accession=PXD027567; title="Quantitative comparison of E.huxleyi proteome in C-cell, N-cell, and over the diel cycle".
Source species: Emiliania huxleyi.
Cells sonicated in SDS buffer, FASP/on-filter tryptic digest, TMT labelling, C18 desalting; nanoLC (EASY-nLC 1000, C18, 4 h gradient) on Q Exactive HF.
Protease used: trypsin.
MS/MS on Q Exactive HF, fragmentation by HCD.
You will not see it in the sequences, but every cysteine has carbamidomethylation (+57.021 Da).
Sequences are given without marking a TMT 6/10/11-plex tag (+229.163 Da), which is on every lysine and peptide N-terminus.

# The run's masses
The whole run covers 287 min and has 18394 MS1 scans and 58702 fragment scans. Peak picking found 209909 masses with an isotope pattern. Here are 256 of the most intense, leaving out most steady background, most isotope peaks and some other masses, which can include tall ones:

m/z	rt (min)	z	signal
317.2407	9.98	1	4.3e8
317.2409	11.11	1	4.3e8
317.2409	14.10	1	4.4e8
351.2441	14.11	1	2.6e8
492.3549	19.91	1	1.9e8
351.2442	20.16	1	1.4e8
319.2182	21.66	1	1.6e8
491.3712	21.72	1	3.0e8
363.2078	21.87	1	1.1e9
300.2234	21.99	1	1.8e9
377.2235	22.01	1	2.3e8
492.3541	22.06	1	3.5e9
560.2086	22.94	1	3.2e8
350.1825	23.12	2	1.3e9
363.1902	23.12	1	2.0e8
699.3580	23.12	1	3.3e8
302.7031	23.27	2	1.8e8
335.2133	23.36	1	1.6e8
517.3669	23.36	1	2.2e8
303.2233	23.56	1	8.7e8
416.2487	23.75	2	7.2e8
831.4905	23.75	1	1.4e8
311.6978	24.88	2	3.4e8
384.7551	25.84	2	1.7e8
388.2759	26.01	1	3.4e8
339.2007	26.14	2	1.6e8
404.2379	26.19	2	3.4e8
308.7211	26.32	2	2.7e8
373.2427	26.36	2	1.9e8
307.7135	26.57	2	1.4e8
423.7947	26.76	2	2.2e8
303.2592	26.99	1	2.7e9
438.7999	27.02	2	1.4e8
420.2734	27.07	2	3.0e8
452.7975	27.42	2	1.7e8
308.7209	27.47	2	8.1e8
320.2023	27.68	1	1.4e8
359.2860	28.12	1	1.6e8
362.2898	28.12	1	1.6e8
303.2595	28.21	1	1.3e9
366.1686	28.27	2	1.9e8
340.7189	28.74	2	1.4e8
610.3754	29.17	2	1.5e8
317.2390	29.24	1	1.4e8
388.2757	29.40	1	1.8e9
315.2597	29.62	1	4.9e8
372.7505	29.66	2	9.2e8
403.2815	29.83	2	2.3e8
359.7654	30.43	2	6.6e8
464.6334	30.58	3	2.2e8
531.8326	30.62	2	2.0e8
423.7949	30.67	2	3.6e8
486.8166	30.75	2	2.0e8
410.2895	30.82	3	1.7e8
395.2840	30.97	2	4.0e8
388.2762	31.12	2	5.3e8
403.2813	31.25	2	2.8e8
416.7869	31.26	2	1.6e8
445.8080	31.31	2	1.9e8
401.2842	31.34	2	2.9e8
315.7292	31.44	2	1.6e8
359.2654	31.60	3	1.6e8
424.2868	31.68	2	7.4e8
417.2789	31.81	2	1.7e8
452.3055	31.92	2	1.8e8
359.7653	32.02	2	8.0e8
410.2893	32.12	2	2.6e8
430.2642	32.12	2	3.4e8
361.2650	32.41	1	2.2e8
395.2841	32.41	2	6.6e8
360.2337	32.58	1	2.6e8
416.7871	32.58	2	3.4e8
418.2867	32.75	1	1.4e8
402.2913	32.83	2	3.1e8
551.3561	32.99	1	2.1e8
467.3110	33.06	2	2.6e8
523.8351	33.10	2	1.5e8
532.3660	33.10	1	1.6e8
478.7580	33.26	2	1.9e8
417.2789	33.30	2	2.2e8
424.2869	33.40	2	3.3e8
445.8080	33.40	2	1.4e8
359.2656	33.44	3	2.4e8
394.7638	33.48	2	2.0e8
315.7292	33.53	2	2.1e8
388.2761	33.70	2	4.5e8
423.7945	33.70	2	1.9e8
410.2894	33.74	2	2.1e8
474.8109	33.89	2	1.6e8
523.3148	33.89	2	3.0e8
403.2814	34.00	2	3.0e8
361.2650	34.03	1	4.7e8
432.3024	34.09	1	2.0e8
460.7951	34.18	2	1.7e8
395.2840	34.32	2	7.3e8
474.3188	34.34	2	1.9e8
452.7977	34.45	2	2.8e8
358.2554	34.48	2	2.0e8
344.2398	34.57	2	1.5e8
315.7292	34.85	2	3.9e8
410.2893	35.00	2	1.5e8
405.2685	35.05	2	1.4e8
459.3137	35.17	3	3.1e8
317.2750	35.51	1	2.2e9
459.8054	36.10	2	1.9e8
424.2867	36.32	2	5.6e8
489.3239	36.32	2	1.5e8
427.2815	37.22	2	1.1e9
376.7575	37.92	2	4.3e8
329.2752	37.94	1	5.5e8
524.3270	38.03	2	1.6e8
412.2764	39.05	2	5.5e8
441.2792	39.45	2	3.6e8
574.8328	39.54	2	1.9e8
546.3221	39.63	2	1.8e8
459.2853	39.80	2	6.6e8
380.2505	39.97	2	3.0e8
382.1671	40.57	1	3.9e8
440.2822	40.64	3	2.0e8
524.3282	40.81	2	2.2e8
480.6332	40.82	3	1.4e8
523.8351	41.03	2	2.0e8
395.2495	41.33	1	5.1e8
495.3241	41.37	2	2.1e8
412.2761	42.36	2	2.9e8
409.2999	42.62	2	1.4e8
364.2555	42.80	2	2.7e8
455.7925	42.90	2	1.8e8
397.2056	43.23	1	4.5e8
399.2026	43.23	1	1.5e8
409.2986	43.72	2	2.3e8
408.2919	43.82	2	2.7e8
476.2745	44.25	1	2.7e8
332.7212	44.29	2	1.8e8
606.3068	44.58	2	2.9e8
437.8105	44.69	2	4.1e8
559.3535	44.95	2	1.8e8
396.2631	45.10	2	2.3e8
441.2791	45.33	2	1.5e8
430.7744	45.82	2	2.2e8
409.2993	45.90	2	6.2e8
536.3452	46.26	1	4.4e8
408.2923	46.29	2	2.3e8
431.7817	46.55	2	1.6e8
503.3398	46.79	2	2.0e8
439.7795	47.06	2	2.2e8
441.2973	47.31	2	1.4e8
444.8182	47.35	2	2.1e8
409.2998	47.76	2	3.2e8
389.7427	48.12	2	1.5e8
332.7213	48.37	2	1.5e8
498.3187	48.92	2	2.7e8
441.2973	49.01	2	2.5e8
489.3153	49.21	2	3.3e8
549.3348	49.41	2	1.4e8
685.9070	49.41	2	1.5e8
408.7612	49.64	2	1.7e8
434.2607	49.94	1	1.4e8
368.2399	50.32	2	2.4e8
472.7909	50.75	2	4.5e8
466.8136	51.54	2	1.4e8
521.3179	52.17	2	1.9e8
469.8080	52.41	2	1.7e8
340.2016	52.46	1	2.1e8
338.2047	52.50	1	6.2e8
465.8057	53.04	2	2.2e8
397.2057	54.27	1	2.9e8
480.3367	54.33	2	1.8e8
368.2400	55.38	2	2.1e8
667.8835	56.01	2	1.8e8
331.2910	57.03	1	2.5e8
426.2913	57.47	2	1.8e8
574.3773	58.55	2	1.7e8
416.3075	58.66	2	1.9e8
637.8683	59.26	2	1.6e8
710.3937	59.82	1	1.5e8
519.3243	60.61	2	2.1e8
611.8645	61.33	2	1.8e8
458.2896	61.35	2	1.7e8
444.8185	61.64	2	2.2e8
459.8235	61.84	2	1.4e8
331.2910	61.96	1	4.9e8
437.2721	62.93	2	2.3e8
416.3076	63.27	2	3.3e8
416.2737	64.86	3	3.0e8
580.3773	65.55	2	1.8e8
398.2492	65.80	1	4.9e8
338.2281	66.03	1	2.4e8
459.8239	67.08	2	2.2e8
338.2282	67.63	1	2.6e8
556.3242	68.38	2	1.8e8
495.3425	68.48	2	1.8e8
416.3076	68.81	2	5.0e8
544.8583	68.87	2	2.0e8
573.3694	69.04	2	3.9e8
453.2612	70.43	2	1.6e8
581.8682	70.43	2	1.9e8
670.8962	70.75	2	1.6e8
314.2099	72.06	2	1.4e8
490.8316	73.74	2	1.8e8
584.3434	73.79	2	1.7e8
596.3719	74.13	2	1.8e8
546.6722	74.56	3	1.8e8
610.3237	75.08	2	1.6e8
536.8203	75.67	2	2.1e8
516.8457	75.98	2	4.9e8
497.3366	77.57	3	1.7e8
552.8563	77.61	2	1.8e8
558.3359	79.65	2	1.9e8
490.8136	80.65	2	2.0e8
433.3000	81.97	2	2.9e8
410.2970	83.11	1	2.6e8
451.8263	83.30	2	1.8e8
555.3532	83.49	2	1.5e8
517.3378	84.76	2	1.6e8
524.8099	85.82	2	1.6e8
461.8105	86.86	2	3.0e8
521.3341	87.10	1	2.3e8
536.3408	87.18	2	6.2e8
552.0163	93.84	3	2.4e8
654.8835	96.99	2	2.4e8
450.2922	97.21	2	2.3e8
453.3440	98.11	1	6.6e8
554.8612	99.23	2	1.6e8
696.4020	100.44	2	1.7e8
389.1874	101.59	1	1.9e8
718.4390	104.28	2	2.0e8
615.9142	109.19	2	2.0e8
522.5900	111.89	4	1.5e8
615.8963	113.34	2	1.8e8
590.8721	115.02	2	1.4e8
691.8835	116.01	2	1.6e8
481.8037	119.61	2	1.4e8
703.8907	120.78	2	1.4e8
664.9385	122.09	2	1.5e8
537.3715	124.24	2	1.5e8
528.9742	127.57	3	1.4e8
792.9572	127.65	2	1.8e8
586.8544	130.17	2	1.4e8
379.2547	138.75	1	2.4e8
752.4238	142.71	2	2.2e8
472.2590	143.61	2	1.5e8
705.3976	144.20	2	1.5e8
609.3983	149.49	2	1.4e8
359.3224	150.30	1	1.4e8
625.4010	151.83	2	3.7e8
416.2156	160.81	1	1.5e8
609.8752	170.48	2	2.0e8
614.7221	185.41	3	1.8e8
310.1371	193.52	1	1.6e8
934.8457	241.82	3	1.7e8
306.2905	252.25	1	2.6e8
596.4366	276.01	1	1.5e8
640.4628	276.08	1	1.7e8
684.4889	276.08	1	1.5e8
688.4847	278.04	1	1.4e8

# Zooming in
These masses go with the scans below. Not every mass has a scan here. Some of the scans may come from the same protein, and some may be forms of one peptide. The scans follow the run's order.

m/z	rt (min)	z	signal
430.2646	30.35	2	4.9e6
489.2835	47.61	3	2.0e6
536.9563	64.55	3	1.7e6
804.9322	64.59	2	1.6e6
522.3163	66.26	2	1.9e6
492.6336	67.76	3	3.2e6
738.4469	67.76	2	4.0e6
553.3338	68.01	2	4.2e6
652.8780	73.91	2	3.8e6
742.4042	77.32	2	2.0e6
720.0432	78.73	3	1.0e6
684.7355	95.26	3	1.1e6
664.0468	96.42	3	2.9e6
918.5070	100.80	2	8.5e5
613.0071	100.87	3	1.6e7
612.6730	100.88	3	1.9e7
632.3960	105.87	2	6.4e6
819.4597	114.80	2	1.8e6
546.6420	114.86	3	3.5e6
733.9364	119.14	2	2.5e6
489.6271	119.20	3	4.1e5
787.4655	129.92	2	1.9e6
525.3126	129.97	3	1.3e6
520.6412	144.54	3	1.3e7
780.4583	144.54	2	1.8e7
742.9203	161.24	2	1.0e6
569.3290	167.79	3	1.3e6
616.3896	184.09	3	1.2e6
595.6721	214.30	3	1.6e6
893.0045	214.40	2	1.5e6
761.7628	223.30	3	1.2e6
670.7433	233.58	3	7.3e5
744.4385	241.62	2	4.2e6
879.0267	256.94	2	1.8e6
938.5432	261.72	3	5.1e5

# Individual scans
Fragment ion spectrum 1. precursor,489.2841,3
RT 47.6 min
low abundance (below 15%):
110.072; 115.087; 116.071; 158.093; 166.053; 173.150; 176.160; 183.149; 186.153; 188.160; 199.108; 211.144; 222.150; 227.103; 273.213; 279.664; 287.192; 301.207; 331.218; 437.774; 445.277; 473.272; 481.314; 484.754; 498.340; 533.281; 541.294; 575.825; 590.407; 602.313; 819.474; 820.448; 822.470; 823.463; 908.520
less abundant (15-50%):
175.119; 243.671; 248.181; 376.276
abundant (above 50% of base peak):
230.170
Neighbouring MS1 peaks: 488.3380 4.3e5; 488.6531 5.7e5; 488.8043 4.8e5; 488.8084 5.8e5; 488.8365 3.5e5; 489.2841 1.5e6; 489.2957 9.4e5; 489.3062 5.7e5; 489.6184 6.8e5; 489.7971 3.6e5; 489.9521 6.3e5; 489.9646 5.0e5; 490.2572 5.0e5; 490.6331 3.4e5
Fragment annotation: 158.093 [y(1)-NH3], 175.119 [y(1)], 222.150 [b(2)(2+)], 230.170 [tag ion], 279.664 [b(3)(2+)], 287.192 [b(1)], 481.314 [y(4)-NH3], 484.754 [b(7)(2+)], 498.340 [y(4)], 533.281 [b(8)(2+)], 541.294 [b(3)-NH3], 908.520 [y(8)]
Possible peptides: {"GRDPSPEPLLR": "99%"}

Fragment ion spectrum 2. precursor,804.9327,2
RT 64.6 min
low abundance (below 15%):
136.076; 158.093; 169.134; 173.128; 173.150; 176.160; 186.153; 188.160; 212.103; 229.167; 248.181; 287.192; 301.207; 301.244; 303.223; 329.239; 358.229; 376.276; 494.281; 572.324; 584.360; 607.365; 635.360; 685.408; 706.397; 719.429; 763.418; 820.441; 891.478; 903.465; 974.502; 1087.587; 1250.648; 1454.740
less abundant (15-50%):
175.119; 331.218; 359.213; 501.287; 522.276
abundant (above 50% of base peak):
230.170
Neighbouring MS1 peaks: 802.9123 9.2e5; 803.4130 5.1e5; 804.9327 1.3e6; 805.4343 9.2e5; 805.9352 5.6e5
Fragment annotation: 136.076 [immonium Y], 158.093 [y(1)-NH3], 175.119 [y(1)], 230.170 [tag ion], 331.218 [a(1)], 359.213 [b(1)], 494.281 [a(2)], 522.276 [b(2)], 607.365 [a(3)], 635.360 [b(3)], 706.397 [b(4)], 763.418 [b(5)], 820.441 [b(6)], 891.478 [b(7)], 903.465 [y(9)], 974.502 [y(10)], 1087.587 [y(11)], 1250.648 [y(12)]
Possible peptides: {"EYIAGGATQNSIR": "99%"}

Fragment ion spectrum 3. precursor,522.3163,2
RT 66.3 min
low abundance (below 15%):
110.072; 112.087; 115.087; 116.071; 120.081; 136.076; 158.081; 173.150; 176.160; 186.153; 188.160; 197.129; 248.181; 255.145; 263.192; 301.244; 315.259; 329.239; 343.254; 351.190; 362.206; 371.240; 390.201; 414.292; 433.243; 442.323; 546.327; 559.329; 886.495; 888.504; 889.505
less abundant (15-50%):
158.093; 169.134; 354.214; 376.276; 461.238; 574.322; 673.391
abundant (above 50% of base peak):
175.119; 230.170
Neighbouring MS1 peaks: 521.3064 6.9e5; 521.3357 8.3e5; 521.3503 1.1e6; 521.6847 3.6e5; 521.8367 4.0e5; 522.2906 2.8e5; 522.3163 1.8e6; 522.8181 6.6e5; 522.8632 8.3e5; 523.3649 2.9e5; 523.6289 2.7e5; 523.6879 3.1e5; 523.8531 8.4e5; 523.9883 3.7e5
Fragment annotation: 112.087 [immonium R-NH3], 158.093 [y(1)-NH3], 175.119 [y(1)], 230.170 [tag ion], 354.214 [y(3)-NH3], 362.206 [a(1)], 371.240 [y(3)], 390.201 [b(1)], 433.243 [a(2)], 461.238 [b(2)], 546.327 [a(3)], 574.322 [b(3)], 673.391 [b(4)]
Possible peptides: {"CALVPVR": "95%"}

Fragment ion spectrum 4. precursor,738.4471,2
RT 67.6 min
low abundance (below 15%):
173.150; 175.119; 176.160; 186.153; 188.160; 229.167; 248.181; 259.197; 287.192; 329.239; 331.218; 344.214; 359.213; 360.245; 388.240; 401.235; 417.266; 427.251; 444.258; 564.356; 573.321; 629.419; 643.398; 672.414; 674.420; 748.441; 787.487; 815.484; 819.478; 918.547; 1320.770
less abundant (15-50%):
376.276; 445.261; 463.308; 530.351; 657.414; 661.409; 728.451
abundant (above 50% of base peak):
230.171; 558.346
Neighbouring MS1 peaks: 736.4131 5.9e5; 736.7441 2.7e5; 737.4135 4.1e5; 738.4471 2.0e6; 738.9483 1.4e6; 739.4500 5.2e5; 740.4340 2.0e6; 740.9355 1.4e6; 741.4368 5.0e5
Fragment annotation: 230.171 [tag ion], 259.197 [a(1)], 287.192 [b(1)], 360.245 [a(2)], 376.276 [y(1)], 388.240 [b(2)], 401.235 [y(6)-H2O(2+)], 417.266 [a(3)], 427.251 [b(3)-H2O], 445.261 [b(3)], 463.308 [y(2)], 530.351 [a(4)], 558.346 [b(4)], 564.356 [y(3)], 629.419 [a(5)], 643.398 [y(4)-H2O], 657.414 [b(5)], 661.409 [y(4)], 728.451 [b(6)], 748.441 [y(5)], 787.487 [a(7)], 815.484 [b(7)], 819.478 [y(6)], 918.547 [y(7)]
Possible peptides: {"GTGIVASPTSK": "99%"}

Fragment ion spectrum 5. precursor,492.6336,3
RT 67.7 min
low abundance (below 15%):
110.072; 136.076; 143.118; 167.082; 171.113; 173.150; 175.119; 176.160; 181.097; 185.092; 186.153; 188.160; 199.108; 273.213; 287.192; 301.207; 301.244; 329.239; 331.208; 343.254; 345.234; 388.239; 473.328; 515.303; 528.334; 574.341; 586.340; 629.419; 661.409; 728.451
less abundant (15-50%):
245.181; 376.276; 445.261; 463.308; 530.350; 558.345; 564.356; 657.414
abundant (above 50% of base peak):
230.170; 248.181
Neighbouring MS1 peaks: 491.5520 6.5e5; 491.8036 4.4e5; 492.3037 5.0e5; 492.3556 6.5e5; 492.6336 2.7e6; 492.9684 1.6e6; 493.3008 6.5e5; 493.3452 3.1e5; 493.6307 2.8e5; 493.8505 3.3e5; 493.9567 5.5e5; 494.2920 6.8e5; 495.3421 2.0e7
The same neutral mass as scan 4, at another charge and at about the same time. The peaks in common include that scan's b(3), b(4), b(5), b(6), y(1), y(2), y(3) and y(4).
Fragment annotation: 230.170 [tag ion], 287.192 [b(1)], 331.208 [y(4)(2+)], 376.276 [y(1)], 388.239 [b(2)], 445.261 [b(3)], 463.308 [y(2)], 530.350 [a(4)], 558.345 [b(4)], 564.356 [y(3)], 629.419 [a(5)], 657.414 [b(5)], 661.409 [y(4)], 728.451 [b(6)]
Possible peptides: {"GTGIVASPTSK": "99%"}

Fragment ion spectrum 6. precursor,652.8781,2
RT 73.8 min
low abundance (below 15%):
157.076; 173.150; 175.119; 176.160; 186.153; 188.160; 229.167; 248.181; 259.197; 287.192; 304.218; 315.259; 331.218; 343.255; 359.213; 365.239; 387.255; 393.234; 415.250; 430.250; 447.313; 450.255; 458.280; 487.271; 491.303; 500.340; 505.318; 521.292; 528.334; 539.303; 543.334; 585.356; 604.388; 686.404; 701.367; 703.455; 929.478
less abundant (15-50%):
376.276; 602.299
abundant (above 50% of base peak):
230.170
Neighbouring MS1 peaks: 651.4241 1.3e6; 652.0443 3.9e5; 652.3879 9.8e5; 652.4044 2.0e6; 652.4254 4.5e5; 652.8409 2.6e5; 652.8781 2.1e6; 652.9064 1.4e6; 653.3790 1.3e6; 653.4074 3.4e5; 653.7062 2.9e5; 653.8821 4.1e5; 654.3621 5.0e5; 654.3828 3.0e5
Fragment annotation: 230.170 [tag ion], 331.218 [a(1)], 359.213 [b(1)], 376.276 [y(1)], 487.271 [b(2)], 491.303 [y(2)], 602.299 [b(3)], 604.388 [y(3)], 701.367 [b(4)], 703.455 [y(4)], 929.478 [b(6)]
Possible peptides: {"EQDVLDK": "99%"}

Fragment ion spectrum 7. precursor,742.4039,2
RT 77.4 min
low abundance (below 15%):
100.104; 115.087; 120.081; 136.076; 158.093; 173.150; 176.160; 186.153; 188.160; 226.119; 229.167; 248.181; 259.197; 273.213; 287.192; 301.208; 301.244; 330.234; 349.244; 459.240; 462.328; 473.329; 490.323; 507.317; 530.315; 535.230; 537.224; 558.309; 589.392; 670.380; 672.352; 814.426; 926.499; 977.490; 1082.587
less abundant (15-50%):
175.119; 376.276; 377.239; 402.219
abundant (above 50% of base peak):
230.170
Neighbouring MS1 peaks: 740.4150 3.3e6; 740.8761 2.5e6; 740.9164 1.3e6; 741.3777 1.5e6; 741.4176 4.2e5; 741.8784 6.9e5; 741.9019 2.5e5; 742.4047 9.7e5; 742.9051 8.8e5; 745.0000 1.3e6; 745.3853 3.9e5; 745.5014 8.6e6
Fragment annotation: 136.076 [immonium Y], 230.170 [tag ion], 259.197 [a(1)], 287.192 [b(1)], 376.276 [y(1)], 402.219 [b(2)], 459.240 [b(3)], 507.317 [y(2)], 530.315 [a(4)], 558.309 [b(4)], 670.380 [y(3)], 672.352 [b(5)], 814.426 [b(7)], 926.499 [y(6)], 977.490 [b(8)], 1082.587 [y(8)]
Possible peptides: {"GDGVNAAYMK": "99%"}

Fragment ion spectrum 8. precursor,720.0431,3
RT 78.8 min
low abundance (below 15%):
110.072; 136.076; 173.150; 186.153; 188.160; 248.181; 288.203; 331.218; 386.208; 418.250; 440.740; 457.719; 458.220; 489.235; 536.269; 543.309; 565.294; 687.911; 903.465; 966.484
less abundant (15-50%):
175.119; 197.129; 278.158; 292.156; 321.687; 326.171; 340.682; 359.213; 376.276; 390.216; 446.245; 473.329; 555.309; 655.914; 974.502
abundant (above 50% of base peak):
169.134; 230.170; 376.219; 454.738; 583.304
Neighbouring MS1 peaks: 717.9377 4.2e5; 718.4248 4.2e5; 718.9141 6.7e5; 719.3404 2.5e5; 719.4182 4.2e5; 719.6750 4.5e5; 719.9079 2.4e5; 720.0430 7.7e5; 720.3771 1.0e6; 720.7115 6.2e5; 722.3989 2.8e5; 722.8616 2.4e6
Relative to scan 2, this peptide measures about 549.26 Da heavier. Recurring here: scan 2's b(1), y(1), y(9) and y(10).
Fragment annotation: 110.072 [immonium H], 136.076 [immonium Y], 169.134 [PV-CO internal], 175.119 [y(1)], 197.129 [PV internal], 230.170 [tag ion], 288.203 [y(2)], 292.156 [b(3)(2+)], 326.171 [PVE internal], 331.218 [a(1)], 340.682 [b(4)(2+)], 359.213 [b(1)], 386.208 [y(7)-H2O(2+)], 390.216 [b(5)(2+)], 418.250 [a(2)], 446.245 [b(2)], 454.738 [b(6)(2+)], 489.235 [PVEY internal], 536.269 [b(7)(2+)], 555.309 [a(3)], 565.294 [b(3)-H2O], 583.304 [b(3)], 903.465 [y(9)], 974.502 [y(10)]
Possible peptides: {"ESHPVEYIAGGATQNSIR": "99%"}

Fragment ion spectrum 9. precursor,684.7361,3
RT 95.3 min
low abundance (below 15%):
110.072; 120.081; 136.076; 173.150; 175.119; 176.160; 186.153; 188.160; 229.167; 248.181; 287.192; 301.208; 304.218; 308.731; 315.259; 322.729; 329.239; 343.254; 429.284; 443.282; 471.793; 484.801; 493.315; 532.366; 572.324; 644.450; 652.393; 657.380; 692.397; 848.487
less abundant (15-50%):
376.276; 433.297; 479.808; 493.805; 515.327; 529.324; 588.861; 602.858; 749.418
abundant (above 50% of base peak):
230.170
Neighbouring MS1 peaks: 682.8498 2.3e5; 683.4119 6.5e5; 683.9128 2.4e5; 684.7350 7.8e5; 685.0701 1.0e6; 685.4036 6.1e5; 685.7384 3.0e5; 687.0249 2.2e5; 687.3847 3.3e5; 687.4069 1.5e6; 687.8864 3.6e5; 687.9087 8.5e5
Fragment annotation: 120.081 [immonium F], 230.170 [tag ion], 287.192 [b(1)], 322.729 [b(2)(2+)], 376.276 [y(1)], 433.297 [y(2)], 443.282 [b(5)(2+)], 484.801 [b(6)-H2O(2+)], 493.805 [b(6)(2+)], 529.324 [b(7)(2+)], 532.366 [y(3)], 602.858 [b(8)(2+)], 644.450 [b(2)], 652.393 [b(9)(2+)], 692.397 [y(4)], 749.418 [y(5)], 848.487 [y(6)]
Possible peptides: {"GKPGSTAFVGCVGK": "99%"}

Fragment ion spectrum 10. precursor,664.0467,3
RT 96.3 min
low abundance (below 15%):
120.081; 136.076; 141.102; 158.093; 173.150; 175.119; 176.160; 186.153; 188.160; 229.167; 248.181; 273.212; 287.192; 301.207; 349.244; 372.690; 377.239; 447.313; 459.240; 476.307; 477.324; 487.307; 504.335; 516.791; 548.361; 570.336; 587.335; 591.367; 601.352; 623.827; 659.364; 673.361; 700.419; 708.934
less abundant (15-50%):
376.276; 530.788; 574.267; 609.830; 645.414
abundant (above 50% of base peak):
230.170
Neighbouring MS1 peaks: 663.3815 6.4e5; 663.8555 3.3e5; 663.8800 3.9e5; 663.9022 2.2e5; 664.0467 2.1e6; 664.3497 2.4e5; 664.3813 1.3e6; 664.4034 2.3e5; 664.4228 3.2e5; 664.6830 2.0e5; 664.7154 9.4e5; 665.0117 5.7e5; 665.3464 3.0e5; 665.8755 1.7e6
Fragment annotation: 230.170 [tag ion], 287.192 [b(1)], 376.276 [y(1)], 459.240 [b(3)], 477.324 [y(2)], 530.788 [b(6)(2+)], 548.361 [y(3)], 574.267 [b(4)], 623.827 [b(7)(2+)], 645.414 [y(4)], 673.361 [b(8)(2+)], 700.419 [y(8)-NH3(2+)], 708.934 [y(8)(2+)]
Possible peptides: {"GGDDKEWVPATK": "99%"}

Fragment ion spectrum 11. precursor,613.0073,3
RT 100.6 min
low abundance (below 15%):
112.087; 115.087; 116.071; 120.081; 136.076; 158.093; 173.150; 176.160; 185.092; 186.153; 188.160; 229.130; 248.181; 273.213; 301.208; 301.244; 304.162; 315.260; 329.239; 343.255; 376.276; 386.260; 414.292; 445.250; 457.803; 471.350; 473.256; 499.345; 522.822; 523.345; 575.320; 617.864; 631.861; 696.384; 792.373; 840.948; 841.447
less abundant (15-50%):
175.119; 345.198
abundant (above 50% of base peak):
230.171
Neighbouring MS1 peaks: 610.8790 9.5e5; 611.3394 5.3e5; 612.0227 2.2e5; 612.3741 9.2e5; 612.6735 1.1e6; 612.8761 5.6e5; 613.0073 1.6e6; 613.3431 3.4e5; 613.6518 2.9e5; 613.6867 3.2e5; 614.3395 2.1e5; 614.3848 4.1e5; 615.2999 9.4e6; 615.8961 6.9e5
Fragment annotation: 112.087 [immonium R-NH3], 120.081 [immonium F], 158.093 [y(1)-NH3], 175.119 [y(1)], 229.130 [y(2)-NH3], 230.171 [tag ion], 345.198 [b(1)], 445.250 [y(4)], 473.256 [b(2)], 522.822 [y(7)(2+)], 575.320 [b(6)(2+)], 631.861 [b(7)(2+)], 696.384 [b(8)(2+)], 792.373 [b(5)]
Possible peptides: {"DQFGDKLEQAAR with an M+1 precursor": "99%"}

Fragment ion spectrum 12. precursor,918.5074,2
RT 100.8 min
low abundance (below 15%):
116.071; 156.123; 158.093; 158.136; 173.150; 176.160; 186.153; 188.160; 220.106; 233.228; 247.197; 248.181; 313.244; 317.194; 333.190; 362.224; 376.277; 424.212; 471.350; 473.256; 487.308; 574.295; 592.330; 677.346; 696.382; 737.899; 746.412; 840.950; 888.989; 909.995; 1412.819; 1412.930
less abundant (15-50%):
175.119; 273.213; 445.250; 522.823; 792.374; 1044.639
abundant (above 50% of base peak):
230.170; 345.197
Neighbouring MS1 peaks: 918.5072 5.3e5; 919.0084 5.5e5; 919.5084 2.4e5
Fragment annotation: 158.093 [y(1)-NH3], 175.119 [y(1)], 230.170 [tag ion], 317.194 [y(3)], 345.197 [b(1)], 445.250 [y(4)], 471.350 [KL internal], 473.256 [b(2)], 522.823 [y(7)(2+)], 574.295 [y(5)], 592.330 [a(3)], 677.346 [b(4)], 696.382 [b(8)(2+)], 737.899 [y(11)-NH3(2+)], 746.412 [y(11)(2+)], 792.374 [b(5)], 909.995 [prec-NH3(2+)], 1044.639 [y(7)]
Possible peptides: {"DQFGDKLEQAAR": "99%"}

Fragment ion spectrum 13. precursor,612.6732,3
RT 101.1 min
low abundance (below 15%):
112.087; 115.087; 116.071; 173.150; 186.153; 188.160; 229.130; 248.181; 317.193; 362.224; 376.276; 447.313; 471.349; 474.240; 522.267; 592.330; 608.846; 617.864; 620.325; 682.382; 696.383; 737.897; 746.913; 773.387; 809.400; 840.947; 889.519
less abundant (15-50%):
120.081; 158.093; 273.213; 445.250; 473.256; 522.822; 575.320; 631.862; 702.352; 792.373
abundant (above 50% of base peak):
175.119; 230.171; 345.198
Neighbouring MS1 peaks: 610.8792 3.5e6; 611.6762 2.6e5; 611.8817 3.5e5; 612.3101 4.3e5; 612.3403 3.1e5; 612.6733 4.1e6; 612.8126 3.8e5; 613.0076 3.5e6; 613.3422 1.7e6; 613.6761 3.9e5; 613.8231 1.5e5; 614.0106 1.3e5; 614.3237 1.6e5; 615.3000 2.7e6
The same neutral mass as scan 12, in a different charge state and at about the same time. Recurring here: that scan's b(1), b(2), b(5), b(8)(2+), y(1), y(3), y(4) and y(7)(2+).
Fragment annotation: 112.087 [immonium R-NH3], 120.081 [immonium F], 158.093 [y(1)-NH3], 175.119 [y(1)], 229.130 [y(2)-NH3], 230.171 [tag ion], 317.193 [y(3)], 345.198 [b(1)], 445.250 [y(4)], 471.349 [KL internal], 473.256 [b(2)], 522.822 [y(7)(2+)], 575.320 [b(6)(2+)], 592.330 [a(3)], 608.846 [y(9)(2+)], 620.325 [b(3)], 631.862 [b(7)(2+)], 682.382 [y(10)(2+)], 696.383 [b(8)(2+)], 737.897 [y(11)-NH3(2+)], 792.373 [b(5)]
Possible peptides: {"DQFGDKLEQAAR": "99%"}

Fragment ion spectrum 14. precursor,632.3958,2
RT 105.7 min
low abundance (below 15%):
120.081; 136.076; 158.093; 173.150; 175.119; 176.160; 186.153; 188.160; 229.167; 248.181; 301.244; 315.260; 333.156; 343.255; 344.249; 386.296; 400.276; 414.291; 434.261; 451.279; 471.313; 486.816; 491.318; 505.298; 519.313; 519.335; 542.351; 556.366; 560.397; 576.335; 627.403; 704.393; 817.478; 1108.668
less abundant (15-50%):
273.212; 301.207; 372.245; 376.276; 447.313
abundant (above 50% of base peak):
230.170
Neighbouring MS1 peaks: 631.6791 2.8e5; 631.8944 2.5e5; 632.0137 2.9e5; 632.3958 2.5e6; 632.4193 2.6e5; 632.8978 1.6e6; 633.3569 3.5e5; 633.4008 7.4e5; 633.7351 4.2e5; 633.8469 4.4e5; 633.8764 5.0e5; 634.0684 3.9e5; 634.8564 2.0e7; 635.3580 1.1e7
Fragment annotation: 120.081 [immonium F], 230.170 [tag ion], 273.212 [a(1)], 301.207 [b(1)], 333.156 [AFN internal], 344.249 [a(2)], 372.245 [b(2)], 376.276 [y(1)], 447.313 [y(2)], 491.318 [a(3)], 519.313 [b(3)], 560.397 [y(3)], 704.393 [b(5)], 817.478 [b(6)]
Possible peptides: {"AAFNAIAK": "99%"}

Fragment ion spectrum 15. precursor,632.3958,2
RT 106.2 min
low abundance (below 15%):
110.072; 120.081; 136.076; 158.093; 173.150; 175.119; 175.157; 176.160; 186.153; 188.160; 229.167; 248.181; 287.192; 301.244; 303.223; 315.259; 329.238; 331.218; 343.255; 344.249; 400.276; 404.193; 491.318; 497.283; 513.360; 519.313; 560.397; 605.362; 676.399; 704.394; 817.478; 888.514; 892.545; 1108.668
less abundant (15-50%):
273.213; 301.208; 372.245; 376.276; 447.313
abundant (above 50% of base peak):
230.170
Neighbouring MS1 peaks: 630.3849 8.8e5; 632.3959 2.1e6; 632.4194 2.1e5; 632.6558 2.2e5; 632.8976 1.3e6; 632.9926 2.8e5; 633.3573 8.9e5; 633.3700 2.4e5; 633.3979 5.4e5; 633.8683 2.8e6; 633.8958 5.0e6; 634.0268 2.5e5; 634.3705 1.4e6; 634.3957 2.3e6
The same precursor as scan 14. The peaks in common include that scan's b(1), b(2), b(3), b(5), b(6), y(1), y(2) and y(3).
Fragment annotation: 120.081 [immonium F], 230.170 [tag ion], 273.213 [a(1)], 301.208 [b(1)], 344.249 [a(2)], 372.245 [b(2)], 376.276 [y(1)], 404.193 [AFNA internal], 447.313 [y(2)], 491.318 [a(3)], 519.313 [b(3)], 560.397 [y(3)], 676.399 [a(5)], 704.394 [b(5)], 817.478 [b(6)], 888.514 [b(7)], 892.545 [y(6)]
Possible peptides: {"AAFNAIAK": "99%"}

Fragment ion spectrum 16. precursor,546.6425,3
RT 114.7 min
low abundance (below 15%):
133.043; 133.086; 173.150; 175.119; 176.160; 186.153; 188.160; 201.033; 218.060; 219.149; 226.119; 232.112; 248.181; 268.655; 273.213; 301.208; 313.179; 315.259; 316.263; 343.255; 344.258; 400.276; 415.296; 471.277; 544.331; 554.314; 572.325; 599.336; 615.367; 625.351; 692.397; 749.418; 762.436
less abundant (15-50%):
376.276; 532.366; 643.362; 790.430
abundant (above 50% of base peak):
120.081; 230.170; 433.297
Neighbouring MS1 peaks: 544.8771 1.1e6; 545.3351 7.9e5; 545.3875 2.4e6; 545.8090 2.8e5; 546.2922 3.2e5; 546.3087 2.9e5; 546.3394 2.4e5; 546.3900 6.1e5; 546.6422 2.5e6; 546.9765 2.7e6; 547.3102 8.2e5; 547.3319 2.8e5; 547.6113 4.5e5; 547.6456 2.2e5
Relative to scan 9, this peptide measures about 414.28 Da lighter. Shared peaks include that scan's y(1), y(2), y(3), y(4) and y(5).
Fragment annotation: 120.081 [immonium F], 133.043 [immonium C(cam)], 218.060 [GC internal], 230.170 [tag ion], 376.276 [y(1)], 433.297 [y(2)], 471.277 [b(3)], 532.366 [y(3)], 544.331 [a(4)], 554.314 [b(4)-H2O], 572.325 [b(4)], 615.367 [a(5)], 625.351 [b(5)-H2O], 643.362 [b(5)], 692.397 [y(4)], 749.418 [y(5)], 762.436 [a(6)], 790.430 [b(6)]
Possible peptides: {"PGSTAFVGCVGK": "99%"}

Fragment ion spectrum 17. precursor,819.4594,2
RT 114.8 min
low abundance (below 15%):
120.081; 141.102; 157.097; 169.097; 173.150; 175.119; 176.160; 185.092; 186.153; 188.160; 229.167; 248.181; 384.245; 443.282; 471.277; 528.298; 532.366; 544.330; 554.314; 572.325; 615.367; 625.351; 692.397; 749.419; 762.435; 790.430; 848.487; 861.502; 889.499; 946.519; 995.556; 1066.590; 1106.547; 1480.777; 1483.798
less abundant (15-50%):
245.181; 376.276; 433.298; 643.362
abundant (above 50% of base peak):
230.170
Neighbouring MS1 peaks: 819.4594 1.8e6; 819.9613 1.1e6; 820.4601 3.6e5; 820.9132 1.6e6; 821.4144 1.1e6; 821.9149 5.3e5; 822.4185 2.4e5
Same neutral mass as scan 16, in a different charge state and at about the same time. Shared peaks include that scan's b(4), b(5), b(6), y(1), y(2), y(3), y(4) and y(5).
Fragment annotation: 120.081 [immonium F], 157.097 [VG internal], 230.170 [tag ion], 376.276 [y(1)], 384.245 [b(2)], 433.298 [y(2)], 443.282 [a(3)], 471.277 [b(3)], 532.366 [y(3)], 544.330 [a(4)], 554.314 [b(4)-H2O], 572.325 [b(4)], 615.367 [a(5)], 625.351 [b(5)-H2O], 643.362 [b(5)], 692.397 [y(4)], 749.419 [y(5)], 762.435 [a(6)], 790.430 [b(6)], 848.487 [y(6)], 861.502 [a(7)], 889.499 [b(7)], 946.519 [b(8)], 995.556 [y(7)], 1066.590 [y(8)], 1106.547 [b(9)]
Possible peptides: {"PGSTAFVGCVGK": "99%"}

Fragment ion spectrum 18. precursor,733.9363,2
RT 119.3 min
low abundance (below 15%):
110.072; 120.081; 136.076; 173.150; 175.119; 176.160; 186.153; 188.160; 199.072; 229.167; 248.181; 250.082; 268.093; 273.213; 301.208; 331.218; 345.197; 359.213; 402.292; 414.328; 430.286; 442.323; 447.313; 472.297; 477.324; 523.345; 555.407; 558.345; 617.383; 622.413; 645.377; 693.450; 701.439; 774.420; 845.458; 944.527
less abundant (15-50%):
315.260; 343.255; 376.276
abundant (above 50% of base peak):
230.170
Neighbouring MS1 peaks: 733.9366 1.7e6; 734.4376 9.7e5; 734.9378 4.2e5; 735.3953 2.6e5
Fragment annotation: 120.081 [immonium F], 230.170 [tag ion], 315.260 [a(1)], 343.255 [b(1)], 376.276 [y(1)], 402.292 [a(2)], 430.286 [b(2)], 523.345 [y(2)], 558.345 [b(3)], 617.383 [a(4)], 622.413 [y(3)], 645.377 [b(4)], 693.450 [y(4)], 774.420 [b(5)], 845.458 [b(6)], 944.527 [b(7)]
Possible peptides: {"LSQSEAVFK": "99%"}

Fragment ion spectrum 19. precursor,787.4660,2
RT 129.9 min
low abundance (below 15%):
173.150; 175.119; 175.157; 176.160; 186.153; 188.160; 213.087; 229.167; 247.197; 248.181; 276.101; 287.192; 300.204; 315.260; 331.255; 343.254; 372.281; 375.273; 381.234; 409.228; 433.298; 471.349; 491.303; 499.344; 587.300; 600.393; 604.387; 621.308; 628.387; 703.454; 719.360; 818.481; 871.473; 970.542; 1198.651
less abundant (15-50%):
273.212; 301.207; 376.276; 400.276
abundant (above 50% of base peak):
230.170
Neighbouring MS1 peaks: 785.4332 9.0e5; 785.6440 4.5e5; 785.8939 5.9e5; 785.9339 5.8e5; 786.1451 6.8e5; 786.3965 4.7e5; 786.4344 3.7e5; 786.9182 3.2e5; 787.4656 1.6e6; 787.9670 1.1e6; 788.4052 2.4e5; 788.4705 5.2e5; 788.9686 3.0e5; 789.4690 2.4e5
Relative to scan 6, the neutral mass is about 269.18 Da heavier. The peaks in common include scan 6's y(1), y(2), y(3) and y(4). Moved by the same mass: that scan's b(1) to 628.387 (b(4) here), b(3) to 871.473 (b(6) here), b(4) to 970.542 (b(7) here), b(6) to 1198.651 (b(9) here).
Fragment annotation: 230.170 [tag ion], 273.212 [a(1)], 301.207 [b(1)], 372.281 [a(2)], 376.276 [y(1)], 400.276 [b(2)], 471.349 [a(3)], 491.303 [y(2)], 499.344 [b(3)], 600.393 [a(4)], 604.387 [y(3)], 628.387 [b(4)], 703.454 [y(4)], 818.481 [y(5)], 871.473 [b(6)], 970.542 [b(7)], 1198.651 [b(9)]
Possible peptides: {"AVVEQDVLDK": "99%"}

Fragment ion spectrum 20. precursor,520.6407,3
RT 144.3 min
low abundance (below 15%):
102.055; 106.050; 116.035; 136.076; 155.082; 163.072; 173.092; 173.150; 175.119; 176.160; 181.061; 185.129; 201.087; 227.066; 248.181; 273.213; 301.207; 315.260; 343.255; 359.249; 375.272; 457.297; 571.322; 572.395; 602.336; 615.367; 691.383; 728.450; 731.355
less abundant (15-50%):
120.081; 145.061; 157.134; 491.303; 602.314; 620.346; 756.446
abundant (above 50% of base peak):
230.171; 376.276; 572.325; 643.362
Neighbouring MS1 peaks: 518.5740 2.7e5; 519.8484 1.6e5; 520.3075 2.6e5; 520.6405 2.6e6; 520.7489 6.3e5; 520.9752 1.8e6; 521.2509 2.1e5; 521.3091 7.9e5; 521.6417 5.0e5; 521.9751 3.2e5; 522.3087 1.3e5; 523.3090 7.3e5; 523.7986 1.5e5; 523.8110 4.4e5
Fragment annotation: 102.055 [immonium E], 157.134 [AI-CO internal], 173.092 [AE-CO internal], 185.129 [AI internal], 201.087 [AE internal], 230.171 [tag ion], 315.260 [a(1)], 343.255 [b(1)], 359.249 [y(1)-NH3], 376.276 [y(1)], 457.297 [b(2)], 491.303 [y(2)], 572.325 [b(3)], 602.336 [y(3)-H2O], 615.367 [a(4)], 620.346 [y(3)], 643.362 [b(4)], 691.383 [y(4)], 728.450 [a(5)], 756.446 [b(5)]
Possible peptides: {"LNDAILAEDK": "99%"}

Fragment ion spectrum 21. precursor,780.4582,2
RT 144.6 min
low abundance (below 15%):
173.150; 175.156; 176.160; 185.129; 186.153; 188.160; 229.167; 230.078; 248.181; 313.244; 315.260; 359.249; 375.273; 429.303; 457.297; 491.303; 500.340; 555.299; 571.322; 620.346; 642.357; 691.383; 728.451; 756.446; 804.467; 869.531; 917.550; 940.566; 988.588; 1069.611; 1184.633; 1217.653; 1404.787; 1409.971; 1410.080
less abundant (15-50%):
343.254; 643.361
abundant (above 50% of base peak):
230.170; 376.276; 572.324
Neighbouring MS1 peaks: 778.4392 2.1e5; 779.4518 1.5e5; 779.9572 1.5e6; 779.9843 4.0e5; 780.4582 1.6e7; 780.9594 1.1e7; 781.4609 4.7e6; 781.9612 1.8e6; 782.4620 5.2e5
Same neutral mass as scan 20, in a different charge state and at about the same time. The peaks in common include scan 20's b(2), b(3), b(4), b(5), y(1), y(2), y(3) and y(4).
Fragment annotation: 185.129 [AI internal], 230.078 [ND internal], 230.170 [tag ion], 315.260 [a(1)], 343.254 [b(1)], 359.249 [y(1)-NH3], 376.276 [y(1)], 429.303 [a(2)], 457.297 [b(2)], 491.303 [y(2)], 555.299 [b(3)-NH3], 572.324 [b(3)], 620.346 [y(3)], 643.361 [b(4)], 691.383 [y(4)], 728.451 [a(5)], 756.446 [b(5)], 804.467 [y(5)], 869.531 [b(6)], 917.550 [y(6)], 940.566 [b(7)], 988.588 [y(7)], 1069.611 [b(8)], 1184.633 [b(9)], 1217.653 [y(9)]
Possible peptides: {"LNDAILAEDK": "99%"}

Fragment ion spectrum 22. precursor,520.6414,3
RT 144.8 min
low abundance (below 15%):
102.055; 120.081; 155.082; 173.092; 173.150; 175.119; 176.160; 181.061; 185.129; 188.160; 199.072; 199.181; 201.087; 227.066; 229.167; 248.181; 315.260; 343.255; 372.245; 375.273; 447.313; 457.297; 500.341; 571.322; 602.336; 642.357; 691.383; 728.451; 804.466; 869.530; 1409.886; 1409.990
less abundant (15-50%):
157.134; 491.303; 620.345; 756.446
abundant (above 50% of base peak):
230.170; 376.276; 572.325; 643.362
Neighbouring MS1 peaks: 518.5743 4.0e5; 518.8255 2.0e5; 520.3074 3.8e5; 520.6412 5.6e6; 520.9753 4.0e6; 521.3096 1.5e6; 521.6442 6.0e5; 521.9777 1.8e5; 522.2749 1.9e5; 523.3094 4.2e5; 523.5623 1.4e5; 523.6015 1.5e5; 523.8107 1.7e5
The same neutral mass as scan 21, in a different charge state and at about the same time. Recurring here: scan 21's b(4), b(5), b(6), y(1), y(2), y(3), y(4) and y(5).
Fragment annotation: 102.055 [immonium E], 157.134 [AI-CO internal], 173.092 [AE-CO internal], 185.129 [AI internal], 201.087 [AE internal], 230.170 [tag ion], 315.260 [a(1)], 343.255 [b(1)], 376.276 [y(1)], 457.297 [b(2)], 491.303 [y(2)], 572.325 [b(3)], 602.336 [y(3)-H2O], 620.345 [y(3)], 643.362 [b(4)], 691.383 [y(4)], 728.451 [a(5)], 756.446 [b(5)], 804.466 [y(5)], 869.530 [b(6)]
Possible peptides: {"LNDAILAEDK": "99%"}

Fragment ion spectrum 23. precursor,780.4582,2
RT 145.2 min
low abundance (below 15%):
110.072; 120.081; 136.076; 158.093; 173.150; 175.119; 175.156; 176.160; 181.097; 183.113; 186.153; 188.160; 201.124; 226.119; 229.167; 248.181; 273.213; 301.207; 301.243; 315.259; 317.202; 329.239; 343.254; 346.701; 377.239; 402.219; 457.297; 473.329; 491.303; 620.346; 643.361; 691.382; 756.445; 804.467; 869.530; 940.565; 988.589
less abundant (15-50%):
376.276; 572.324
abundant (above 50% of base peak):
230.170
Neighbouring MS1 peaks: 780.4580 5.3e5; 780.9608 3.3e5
The same precursor as scan 21. The peaks in common include scan 21's b(6), b(7), y(1), y(2), y(3), y(4), y(5) and y(7).
Fragment annotation: 230.170 [tag ion], 315.259 [a(1)], 343.254 [b(1)], 376.276 [y(1)], 457.297 [b(2)], 491.303 [y(2)], 572.324 [b(3)], 620.346 [y(3)], 643.361 [b(4)], 691.382 [y(4)], 756.445 [b(5)], 804.467 [y(5)], 869.530 [b(6)], 940.565 [b(7)], 988.589 [y(7)]
Possible peptides: {"LNDAILAEDK": "99%"}

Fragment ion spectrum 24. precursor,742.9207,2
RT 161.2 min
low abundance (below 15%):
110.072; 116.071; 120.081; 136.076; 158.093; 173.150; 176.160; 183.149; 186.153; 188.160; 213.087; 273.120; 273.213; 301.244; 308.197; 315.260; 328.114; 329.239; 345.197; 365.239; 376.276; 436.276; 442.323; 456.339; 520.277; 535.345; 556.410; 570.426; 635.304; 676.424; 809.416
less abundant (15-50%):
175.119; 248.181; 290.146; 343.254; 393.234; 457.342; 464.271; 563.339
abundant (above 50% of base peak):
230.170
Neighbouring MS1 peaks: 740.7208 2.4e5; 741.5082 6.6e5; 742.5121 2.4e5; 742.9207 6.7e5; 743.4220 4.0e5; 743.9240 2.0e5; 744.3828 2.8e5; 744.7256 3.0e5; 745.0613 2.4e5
Fragment annotation: 136.076 [immonium Y], 158.093 [y(1)-NH3], 175.119 [y(1)], 213.087 [PD internal], 230.170 [tag ion], 273.120 [y(2)-NH3], 290.146 [y(2)], 308.197 [LPP internal], 328.114 [PDD internal], 365.239 [a(1)], 393.234 [b(1)], 436.276 [a(2)], 464.271 [b(2)], 520.277 [PPLPD internal], 535.345 [a(3)], 563.339 [b(3)], 635.304 [PPLPDD internal], 676.424 [b(4)], 809.416 [y(7)]
Possible peptides: {"YAVLPPLPDDR": "99%"}

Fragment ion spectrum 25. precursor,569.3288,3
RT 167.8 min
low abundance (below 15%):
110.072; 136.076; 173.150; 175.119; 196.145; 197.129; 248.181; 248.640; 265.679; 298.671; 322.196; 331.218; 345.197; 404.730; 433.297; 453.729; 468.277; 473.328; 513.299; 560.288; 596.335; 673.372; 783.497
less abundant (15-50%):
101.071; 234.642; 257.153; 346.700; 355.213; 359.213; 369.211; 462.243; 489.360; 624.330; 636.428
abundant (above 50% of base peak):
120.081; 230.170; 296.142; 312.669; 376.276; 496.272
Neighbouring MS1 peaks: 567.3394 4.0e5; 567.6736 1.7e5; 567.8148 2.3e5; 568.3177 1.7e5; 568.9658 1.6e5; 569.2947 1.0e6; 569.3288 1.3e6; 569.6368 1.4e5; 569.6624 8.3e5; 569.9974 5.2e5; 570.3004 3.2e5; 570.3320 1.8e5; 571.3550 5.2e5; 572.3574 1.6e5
Fragment annotation: 101.071 [immonium Q], 110.072 [immonium H], 120.081 [immonium F], 230.170 [tag ion], 248.640 [b(2)(2+)], 312.669 [b(3)(2+)], 331.218 [a(1)], 359.213 [b(1)], 369.211 [b(4)(2+)], 376.276 [y(1)], 404.730 [b(5)(2+)], 453.729 [b(6)-NH3(2+)], 462.243 [b(6)(2+)], 468.277 [a(2)], 489.360 [y(2)], 496.272 [b(2)], 596.335 [a(3)], 624.330 [b(3)], 636.428 [y(3)], 783.497 [y(4)]
Possible peptides: {"EHQIADFFLK": "99%"}

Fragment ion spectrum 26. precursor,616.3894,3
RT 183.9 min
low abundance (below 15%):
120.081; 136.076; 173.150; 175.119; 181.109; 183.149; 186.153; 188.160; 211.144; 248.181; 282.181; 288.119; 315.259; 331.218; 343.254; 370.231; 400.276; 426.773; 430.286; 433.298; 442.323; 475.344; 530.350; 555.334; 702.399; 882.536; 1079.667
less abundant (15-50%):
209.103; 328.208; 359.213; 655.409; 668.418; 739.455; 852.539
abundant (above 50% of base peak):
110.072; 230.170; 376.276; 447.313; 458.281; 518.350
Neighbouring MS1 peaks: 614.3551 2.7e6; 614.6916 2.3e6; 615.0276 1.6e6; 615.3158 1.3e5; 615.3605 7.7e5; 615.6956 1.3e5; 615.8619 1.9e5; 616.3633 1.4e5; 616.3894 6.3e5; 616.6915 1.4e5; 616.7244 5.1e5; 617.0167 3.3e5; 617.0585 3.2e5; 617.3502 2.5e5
Fragment annotation: 110.072 [immonium H], 181.109 [HA-CO internal], 183.149 [PL-CO internal], 209.103 [HA internal], 211.144 [PL internal], 230.170 [tag ion], 282.181 [PLA internal], 328.208 [y(4)(2+)], 331.218 [a(1)], 359.213 [b(1)], 376.276 [y(1)], 430.286 [a(2)], 447.313 [y(2)], 458.281 [b(2)], 518.350 [y(3)], 555.334 [b(3)], 655.409 [y(4)], 668.418 [b(4)], 739.455 [b(5)], 852.539 [b(6)], 882.536 [y(7)], 1079.667 [b(9)]
Possible peptides: {"EVPLAILGGIHAAK": "99%"}

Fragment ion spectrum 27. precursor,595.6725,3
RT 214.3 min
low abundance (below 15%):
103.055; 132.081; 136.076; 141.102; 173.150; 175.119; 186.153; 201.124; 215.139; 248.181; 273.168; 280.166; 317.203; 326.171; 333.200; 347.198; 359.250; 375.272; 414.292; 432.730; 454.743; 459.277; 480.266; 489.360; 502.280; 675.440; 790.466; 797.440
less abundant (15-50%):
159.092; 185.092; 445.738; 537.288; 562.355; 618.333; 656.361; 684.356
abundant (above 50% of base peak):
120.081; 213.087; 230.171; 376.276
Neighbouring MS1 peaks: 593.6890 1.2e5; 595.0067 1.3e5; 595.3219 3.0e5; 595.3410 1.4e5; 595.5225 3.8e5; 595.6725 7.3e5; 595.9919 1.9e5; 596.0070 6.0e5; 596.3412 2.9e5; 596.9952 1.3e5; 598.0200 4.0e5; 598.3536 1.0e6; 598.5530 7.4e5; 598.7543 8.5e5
Fragment annotation: 120.081 [immonium F], 136.076 [immonium Y], 159.092 [immonium W], 185.092 [PD-CO internal], 213.087 [PD internal], 215.139 [LT internal], 230.171 [tag ion], 273.168 [y(2)-NH3(2+)], 317.203 [b(1)], 326.171 [PDL internal], 359.250 [y(1)-NH3], 376.276 [y(1)], 480.266 [b(2)], 537.288 [b(3)], 562.355 [y(2)], 656.361 [a(4)], 675.440 [y(3)], 684.356 [b(4)], 790.466 [y(4)], 797.440 [b(5)]
Possible peptides: {"SYGFLTPDLWK": "99%"}

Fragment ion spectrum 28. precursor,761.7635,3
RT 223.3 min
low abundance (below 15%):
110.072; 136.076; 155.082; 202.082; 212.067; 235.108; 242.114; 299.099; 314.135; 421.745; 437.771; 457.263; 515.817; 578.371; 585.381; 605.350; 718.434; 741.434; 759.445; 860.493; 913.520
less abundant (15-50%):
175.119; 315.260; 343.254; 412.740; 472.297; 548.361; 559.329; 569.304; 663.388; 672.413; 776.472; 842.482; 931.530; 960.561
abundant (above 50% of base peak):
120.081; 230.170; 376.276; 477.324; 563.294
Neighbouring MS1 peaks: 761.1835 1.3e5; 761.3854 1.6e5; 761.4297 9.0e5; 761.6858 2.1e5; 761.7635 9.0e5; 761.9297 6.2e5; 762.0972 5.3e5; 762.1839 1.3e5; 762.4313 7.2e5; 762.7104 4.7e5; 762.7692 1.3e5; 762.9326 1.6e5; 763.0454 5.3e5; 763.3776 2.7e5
Fragment annotation: 120.081 [immonium F], 202.082 [SN internal], 230.170 [tag ion], 235.108 [FS internal], 315.260 [a(1)], 343.254 [b(1)], 376.276 [y(1)], 477.324 [y(2)], 548.361 [y(3)], 559.329 [b(3)], 663.388 [y(4)], 672.413 [b(4)], 741.434 [b(5)-H2O], 759.445 [b(5)], 776.472 [y(5)], 842.482 [b(6)-H2O], 860.493 [b(6)], 913.520 [b(7)-H2O], 931.530 [b(7)]
Possible peptides: {"LSELSTAFSNNLLDATK with an M+1 precursor": "98%"}

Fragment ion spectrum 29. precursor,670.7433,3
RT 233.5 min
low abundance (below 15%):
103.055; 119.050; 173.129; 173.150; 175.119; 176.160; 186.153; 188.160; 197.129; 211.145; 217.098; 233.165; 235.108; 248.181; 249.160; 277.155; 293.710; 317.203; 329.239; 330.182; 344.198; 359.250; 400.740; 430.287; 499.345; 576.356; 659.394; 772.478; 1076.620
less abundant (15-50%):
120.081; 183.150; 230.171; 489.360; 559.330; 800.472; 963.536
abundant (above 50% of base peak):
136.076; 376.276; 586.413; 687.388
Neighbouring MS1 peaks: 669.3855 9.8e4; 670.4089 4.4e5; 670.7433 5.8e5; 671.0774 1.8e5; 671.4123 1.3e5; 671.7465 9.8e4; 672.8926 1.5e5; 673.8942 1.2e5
Fragment annotation: 120.081 [immonium F], 136.076 [immonium Y], 183.150 [LP-CO internal], 211.145 [LP internal], 217.098 [FS-H2O internal], 230.171 [tag ion], 235.108 [FS internal], 249.160 [IY-CO internal], 277.155 [IY internal], 293.710 [y(3)(2+)], 317.203 [b(1)], 359.250 [y(1)-NH3], 376.276 [y(1)], 430.287 [b(2)], 489.360 [y(2)], 559.330 [b(3)], 586.413 [y(3)], 659.394 [a(4)], 687.388 [b(4)], 772.478 [a(5)], 800.472 [b(5)], 963.536 [b(6)], 1076.620 [b(7)]
Possible peptides: {"SLEQIYLFSLPIK with an M+1 precursor": "99%"}

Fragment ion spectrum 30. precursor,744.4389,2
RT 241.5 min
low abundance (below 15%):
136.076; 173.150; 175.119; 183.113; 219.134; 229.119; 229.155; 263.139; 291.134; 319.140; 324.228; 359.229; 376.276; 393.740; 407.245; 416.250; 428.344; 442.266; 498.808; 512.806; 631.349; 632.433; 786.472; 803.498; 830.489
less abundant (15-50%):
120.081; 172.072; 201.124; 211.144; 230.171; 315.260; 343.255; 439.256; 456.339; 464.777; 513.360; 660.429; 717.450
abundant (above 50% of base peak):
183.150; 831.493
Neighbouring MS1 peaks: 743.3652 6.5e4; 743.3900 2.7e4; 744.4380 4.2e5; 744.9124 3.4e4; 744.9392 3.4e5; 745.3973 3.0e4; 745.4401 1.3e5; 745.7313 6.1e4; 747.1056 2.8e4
Fragment annotation: 120.081 [immonium F], 172.072 [GN internal], 183.150 [PL-CO internal], 201.124 [y(2)-H2O], 211.144 [PL internal], 219.134 [y(2)], 229.119 [LD internal], 230.171 [tag ion], 315.260 [a(1)], 319.140 [FGN internal], 324.228 [PLL internal], 343.255 [b(1)], 428.344 [a(2)], 439.256 [PLLD internal], 456.339 [b(2)], 513.360 [b(3)], 632.433 [a(4)], 660.429 [b(4)], 717.450 [b(5)], 803.498 [a(6)], 831.493 [b(6)]
Possible peptides: {"LIGFGNPLLDIS": "99%"}

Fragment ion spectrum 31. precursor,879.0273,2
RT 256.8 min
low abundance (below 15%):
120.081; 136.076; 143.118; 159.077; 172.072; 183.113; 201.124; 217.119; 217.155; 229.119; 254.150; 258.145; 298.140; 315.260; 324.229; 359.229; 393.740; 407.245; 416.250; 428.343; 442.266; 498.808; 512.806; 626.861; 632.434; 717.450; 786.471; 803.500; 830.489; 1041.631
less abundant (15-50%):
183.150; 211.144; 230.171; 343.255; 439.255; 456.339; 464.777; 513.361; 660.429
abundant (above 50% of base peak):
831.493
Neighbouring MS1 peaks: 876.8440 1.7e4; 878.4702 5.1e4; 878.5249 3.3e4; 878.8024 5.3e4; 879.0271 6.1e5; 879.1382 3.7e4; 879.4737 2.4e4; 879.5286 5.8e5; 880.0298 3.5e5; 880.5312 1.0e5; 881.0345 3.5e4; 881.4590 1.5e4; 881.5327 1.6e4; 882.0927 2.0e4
Against scan 30, this peptide measures about 269.18 Da heavier. Recurring here: that scan's b(1), b(2), b(3), b(4), b(5) and b(6).
Fragment annotation: 120.081 [immonium F], 159.077 [SA internal], 172.072 [GN internal], 183.113 [IS-H2O internal], 183.150 [PL-CO internal], 201.124 [IS internal], 211.144 [PL internal], 217.155 [y(2)], 229.119 [LD internal], 230.171 [tag ion], 258.145 [SAV internal], 315.260 [a(1)], 324.229 [PLL internal], 343.255 [b(1)], 428.343 [a(2)], 439.255 [PLLD internal], 456.339 [b(2)], 513.361 [b(3)], 632.434 [a(4)], 660.429 [b(4)], 717.450 [b(5)], 803.500 [a(6)], 831.493 [b(6)], 1041.631 [b(8)]
Possible peptides: {"LIGFGNPLLDISAVV": "99%"}

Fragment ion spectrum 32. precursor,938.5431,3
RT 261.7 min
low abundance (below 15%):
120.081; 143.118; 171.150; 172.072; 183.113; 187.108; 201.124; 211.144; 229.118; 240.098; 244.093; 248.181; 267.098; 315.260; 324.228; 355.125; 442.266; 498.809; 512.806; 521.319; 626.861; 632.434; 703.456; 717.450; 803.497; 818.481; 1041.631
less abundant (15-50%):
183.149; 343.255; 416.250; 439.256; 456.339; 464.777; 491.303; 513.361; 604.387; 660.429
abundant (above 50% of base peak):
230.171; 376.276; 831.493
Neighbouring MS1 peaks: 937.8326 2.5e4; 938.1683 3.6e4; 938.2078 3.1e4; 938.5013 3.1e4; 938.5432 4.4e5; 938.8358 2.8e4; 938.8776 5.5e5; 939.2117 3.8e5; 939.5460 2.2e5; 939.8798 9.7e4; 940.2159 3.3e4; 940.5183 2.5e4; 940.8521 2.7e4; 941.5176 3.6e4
Against scan 31, the neutral mass is about 1056.57 Da heavier. The peaks in common include scan 31's b(1), b(2), b(3), b(4), b(5), b(6) and b(8).
Fragment annotation: 120.081 [immonium F], 172.072 [GN internal], 183.113 [IS-H2O internal], 183.149 [PL-CO internal], 201.124 [IS internal], 211.144 [PL internal], 229.118 [LD internal], 230.171 [tag ion], 244.093 [QD internal], 315.260 [a(1)], 324.228 [PLL internal], 343.255 [b(1)], 376.276 [y(1)], 439.256 [PLLD internal], 456.339 [b(2)], 491.303 [y(2)], 513.361 [b(3)], 604.387 [y(3)], 632.434 [a(4)], 660.429 [b(4)], 703.456 [y(4)], 717.450 [b(5)], 803.497 [a(6)], 818.481 [y(5)], 831.493 [b(6)], 1041.631 [b(8)]
Possible peptides: {"LIGFGNPLLDISAVVEQDVLDK": "99%"}

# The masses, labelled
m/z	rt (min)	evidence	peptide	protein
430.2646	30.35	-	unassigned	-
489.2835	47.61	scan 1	GRDPSPEPLLR	oligopeptidase A (R1E809)
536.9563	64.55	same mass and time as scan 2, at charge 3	EYIAGGATQNSIR	Adenosine kinase (R1F2Z0)
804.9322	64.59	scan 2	EYIAGGATQNSIR	Adenosine kinase (R1F2Z0)
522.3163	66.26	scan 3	CALVPVR	S5 DRBM domain-containing protein (A0A7S3RSQ6)
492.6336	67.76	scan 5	GTGIVASPTSK	S5 DRBM domain-containing protein (A0A7S3RSQ6)
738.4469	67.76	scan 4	GTGIVASPTSK	S5 DRBM domain-containing protein (A0A7S3RSQ6)
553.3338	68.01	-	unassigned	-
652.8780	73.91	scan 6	EQDVLDK	Adenosine kinase (R1F2Z0)
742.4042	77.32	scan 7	GDGVNAAYMK	Adenosine kinase (R1F2Z0)
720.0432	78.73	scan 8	ESHPVEYIAGGATQNSIR	Adenosine kinase (R1F2Z0)
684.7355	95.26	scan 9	GKPGSTAFVGCVGK	Adenosine kinase (R1F2Z0)
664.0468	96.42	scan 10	GGDDKEWVPATK	S5 DRBM domain-containing protein (A0A7S3RSQ6)
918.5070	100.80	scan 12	DQFGDKLEQAAR	Adenosine kinase (R1F2Z0)
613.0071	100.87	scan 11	DQFGDKLEQAAR with an M+1 precursor	Adenosine kinase (R1F2Z0)
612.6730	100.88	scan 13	DQFGDKLEQAAR	Adenosine kinase (R1F2Z0)
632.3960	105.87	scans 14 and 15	AAFNAIAK	S5 DRBM domain-containing protein (A0A7S3RSQ6)
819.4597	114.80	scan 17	PGSTAFVGCVGK	Adenosine kinase (R1F2Z0)
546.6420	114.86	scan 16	PGSTAFVGCVGK	Adenosine kinase (R1F2Z0)
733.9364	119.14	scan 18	LSQSEAVFK	oligopeptidase A (R1E809)
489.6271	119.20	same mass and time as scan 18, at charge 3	LSQSEAVFK	oligopeptidase A (R1E809)
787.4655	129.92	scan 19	AVVEQDVLDK	Adenosine kinase (R1F2Z0)
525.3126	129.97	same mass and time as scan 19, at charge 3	AVVEQDVLDK	Adenosine kinase (R1F2Z0)
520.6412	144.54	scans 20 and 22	LNDAILAEDK	Adenosine kinase (R1F2Z0)
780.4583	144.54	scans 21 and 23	LNDAILAEDK	Adenosine kinase (R1F2Z0)
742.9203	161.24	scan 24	YAVLPPLPDDR	oligopeptidase A (R1E809)
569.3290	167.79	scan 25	EHQIADFFLK	S5 DRBM domain-containing protein (A0A7S3RSQ6)
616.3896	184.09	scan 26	EVPLAILGGIHAAK	S5 DRBM domain-containing protein (A0A7S3RSQ6)
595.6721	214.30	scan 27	SYGFLTPDLWK	S5 DRBM domain-containing protein (A0A7S3RSQ6)
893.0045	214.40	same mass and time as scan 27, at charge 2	SYGFLTPDLWK	S5 DRBM domain-containing protein (A0A7S3RSQ6)
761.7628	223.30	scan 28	LSELSTAFSNNLLDATK with an M+1 precursor	oligopeptidase A (R1E809)
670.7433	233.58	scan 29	SLEQIYLFSLPIK with an M+1 precursor	S5 DRBM domain-containing protein (A0A7S3RSQ6)
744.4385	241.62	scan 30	LIGFGNPLLDIS	Adenosine kinase (R1F2Z0)
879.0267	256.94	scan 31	LIGFGNPLLDISAVV	Adenosine kinase (R1F2Z0)
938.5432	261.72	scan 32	LIGFGNPLLDISAVVEQDVLDK	Adenosine kinase (R1F2Z0)

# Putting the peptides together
- Scans 1, 18, 24 and 28: 4 peptides of oligopeptidase A (EMIHUDRAFT_316202, R1E809). These scans cover residues 146-154, 202-218, 638-648 and 722-732 of its 737 residues.
- Scans 2, 6, 7, 8, 9, 11, 12, 13, 16, 17, 19, 20, 21, 22, 23, 30, 31 and 32: 12 peptides of Adenosine kinase (EMIHUDRAFT_434127, R1F2Z0). These scans cover residues 6-27, 32-41, 51-68 and 75-110 of its 340 residues.
- Scans 3, 4, 5, 10, 14, 15, 25, 26, 27 and 29: 8 peptides of S5 DRBM domain-containing protein (EHUX00137_LOCUS7307, A0A7S3RSQ6). These scans cover residues 219-230, 242-264, 311-331, 366-376 and 404-422 of its 457 residues.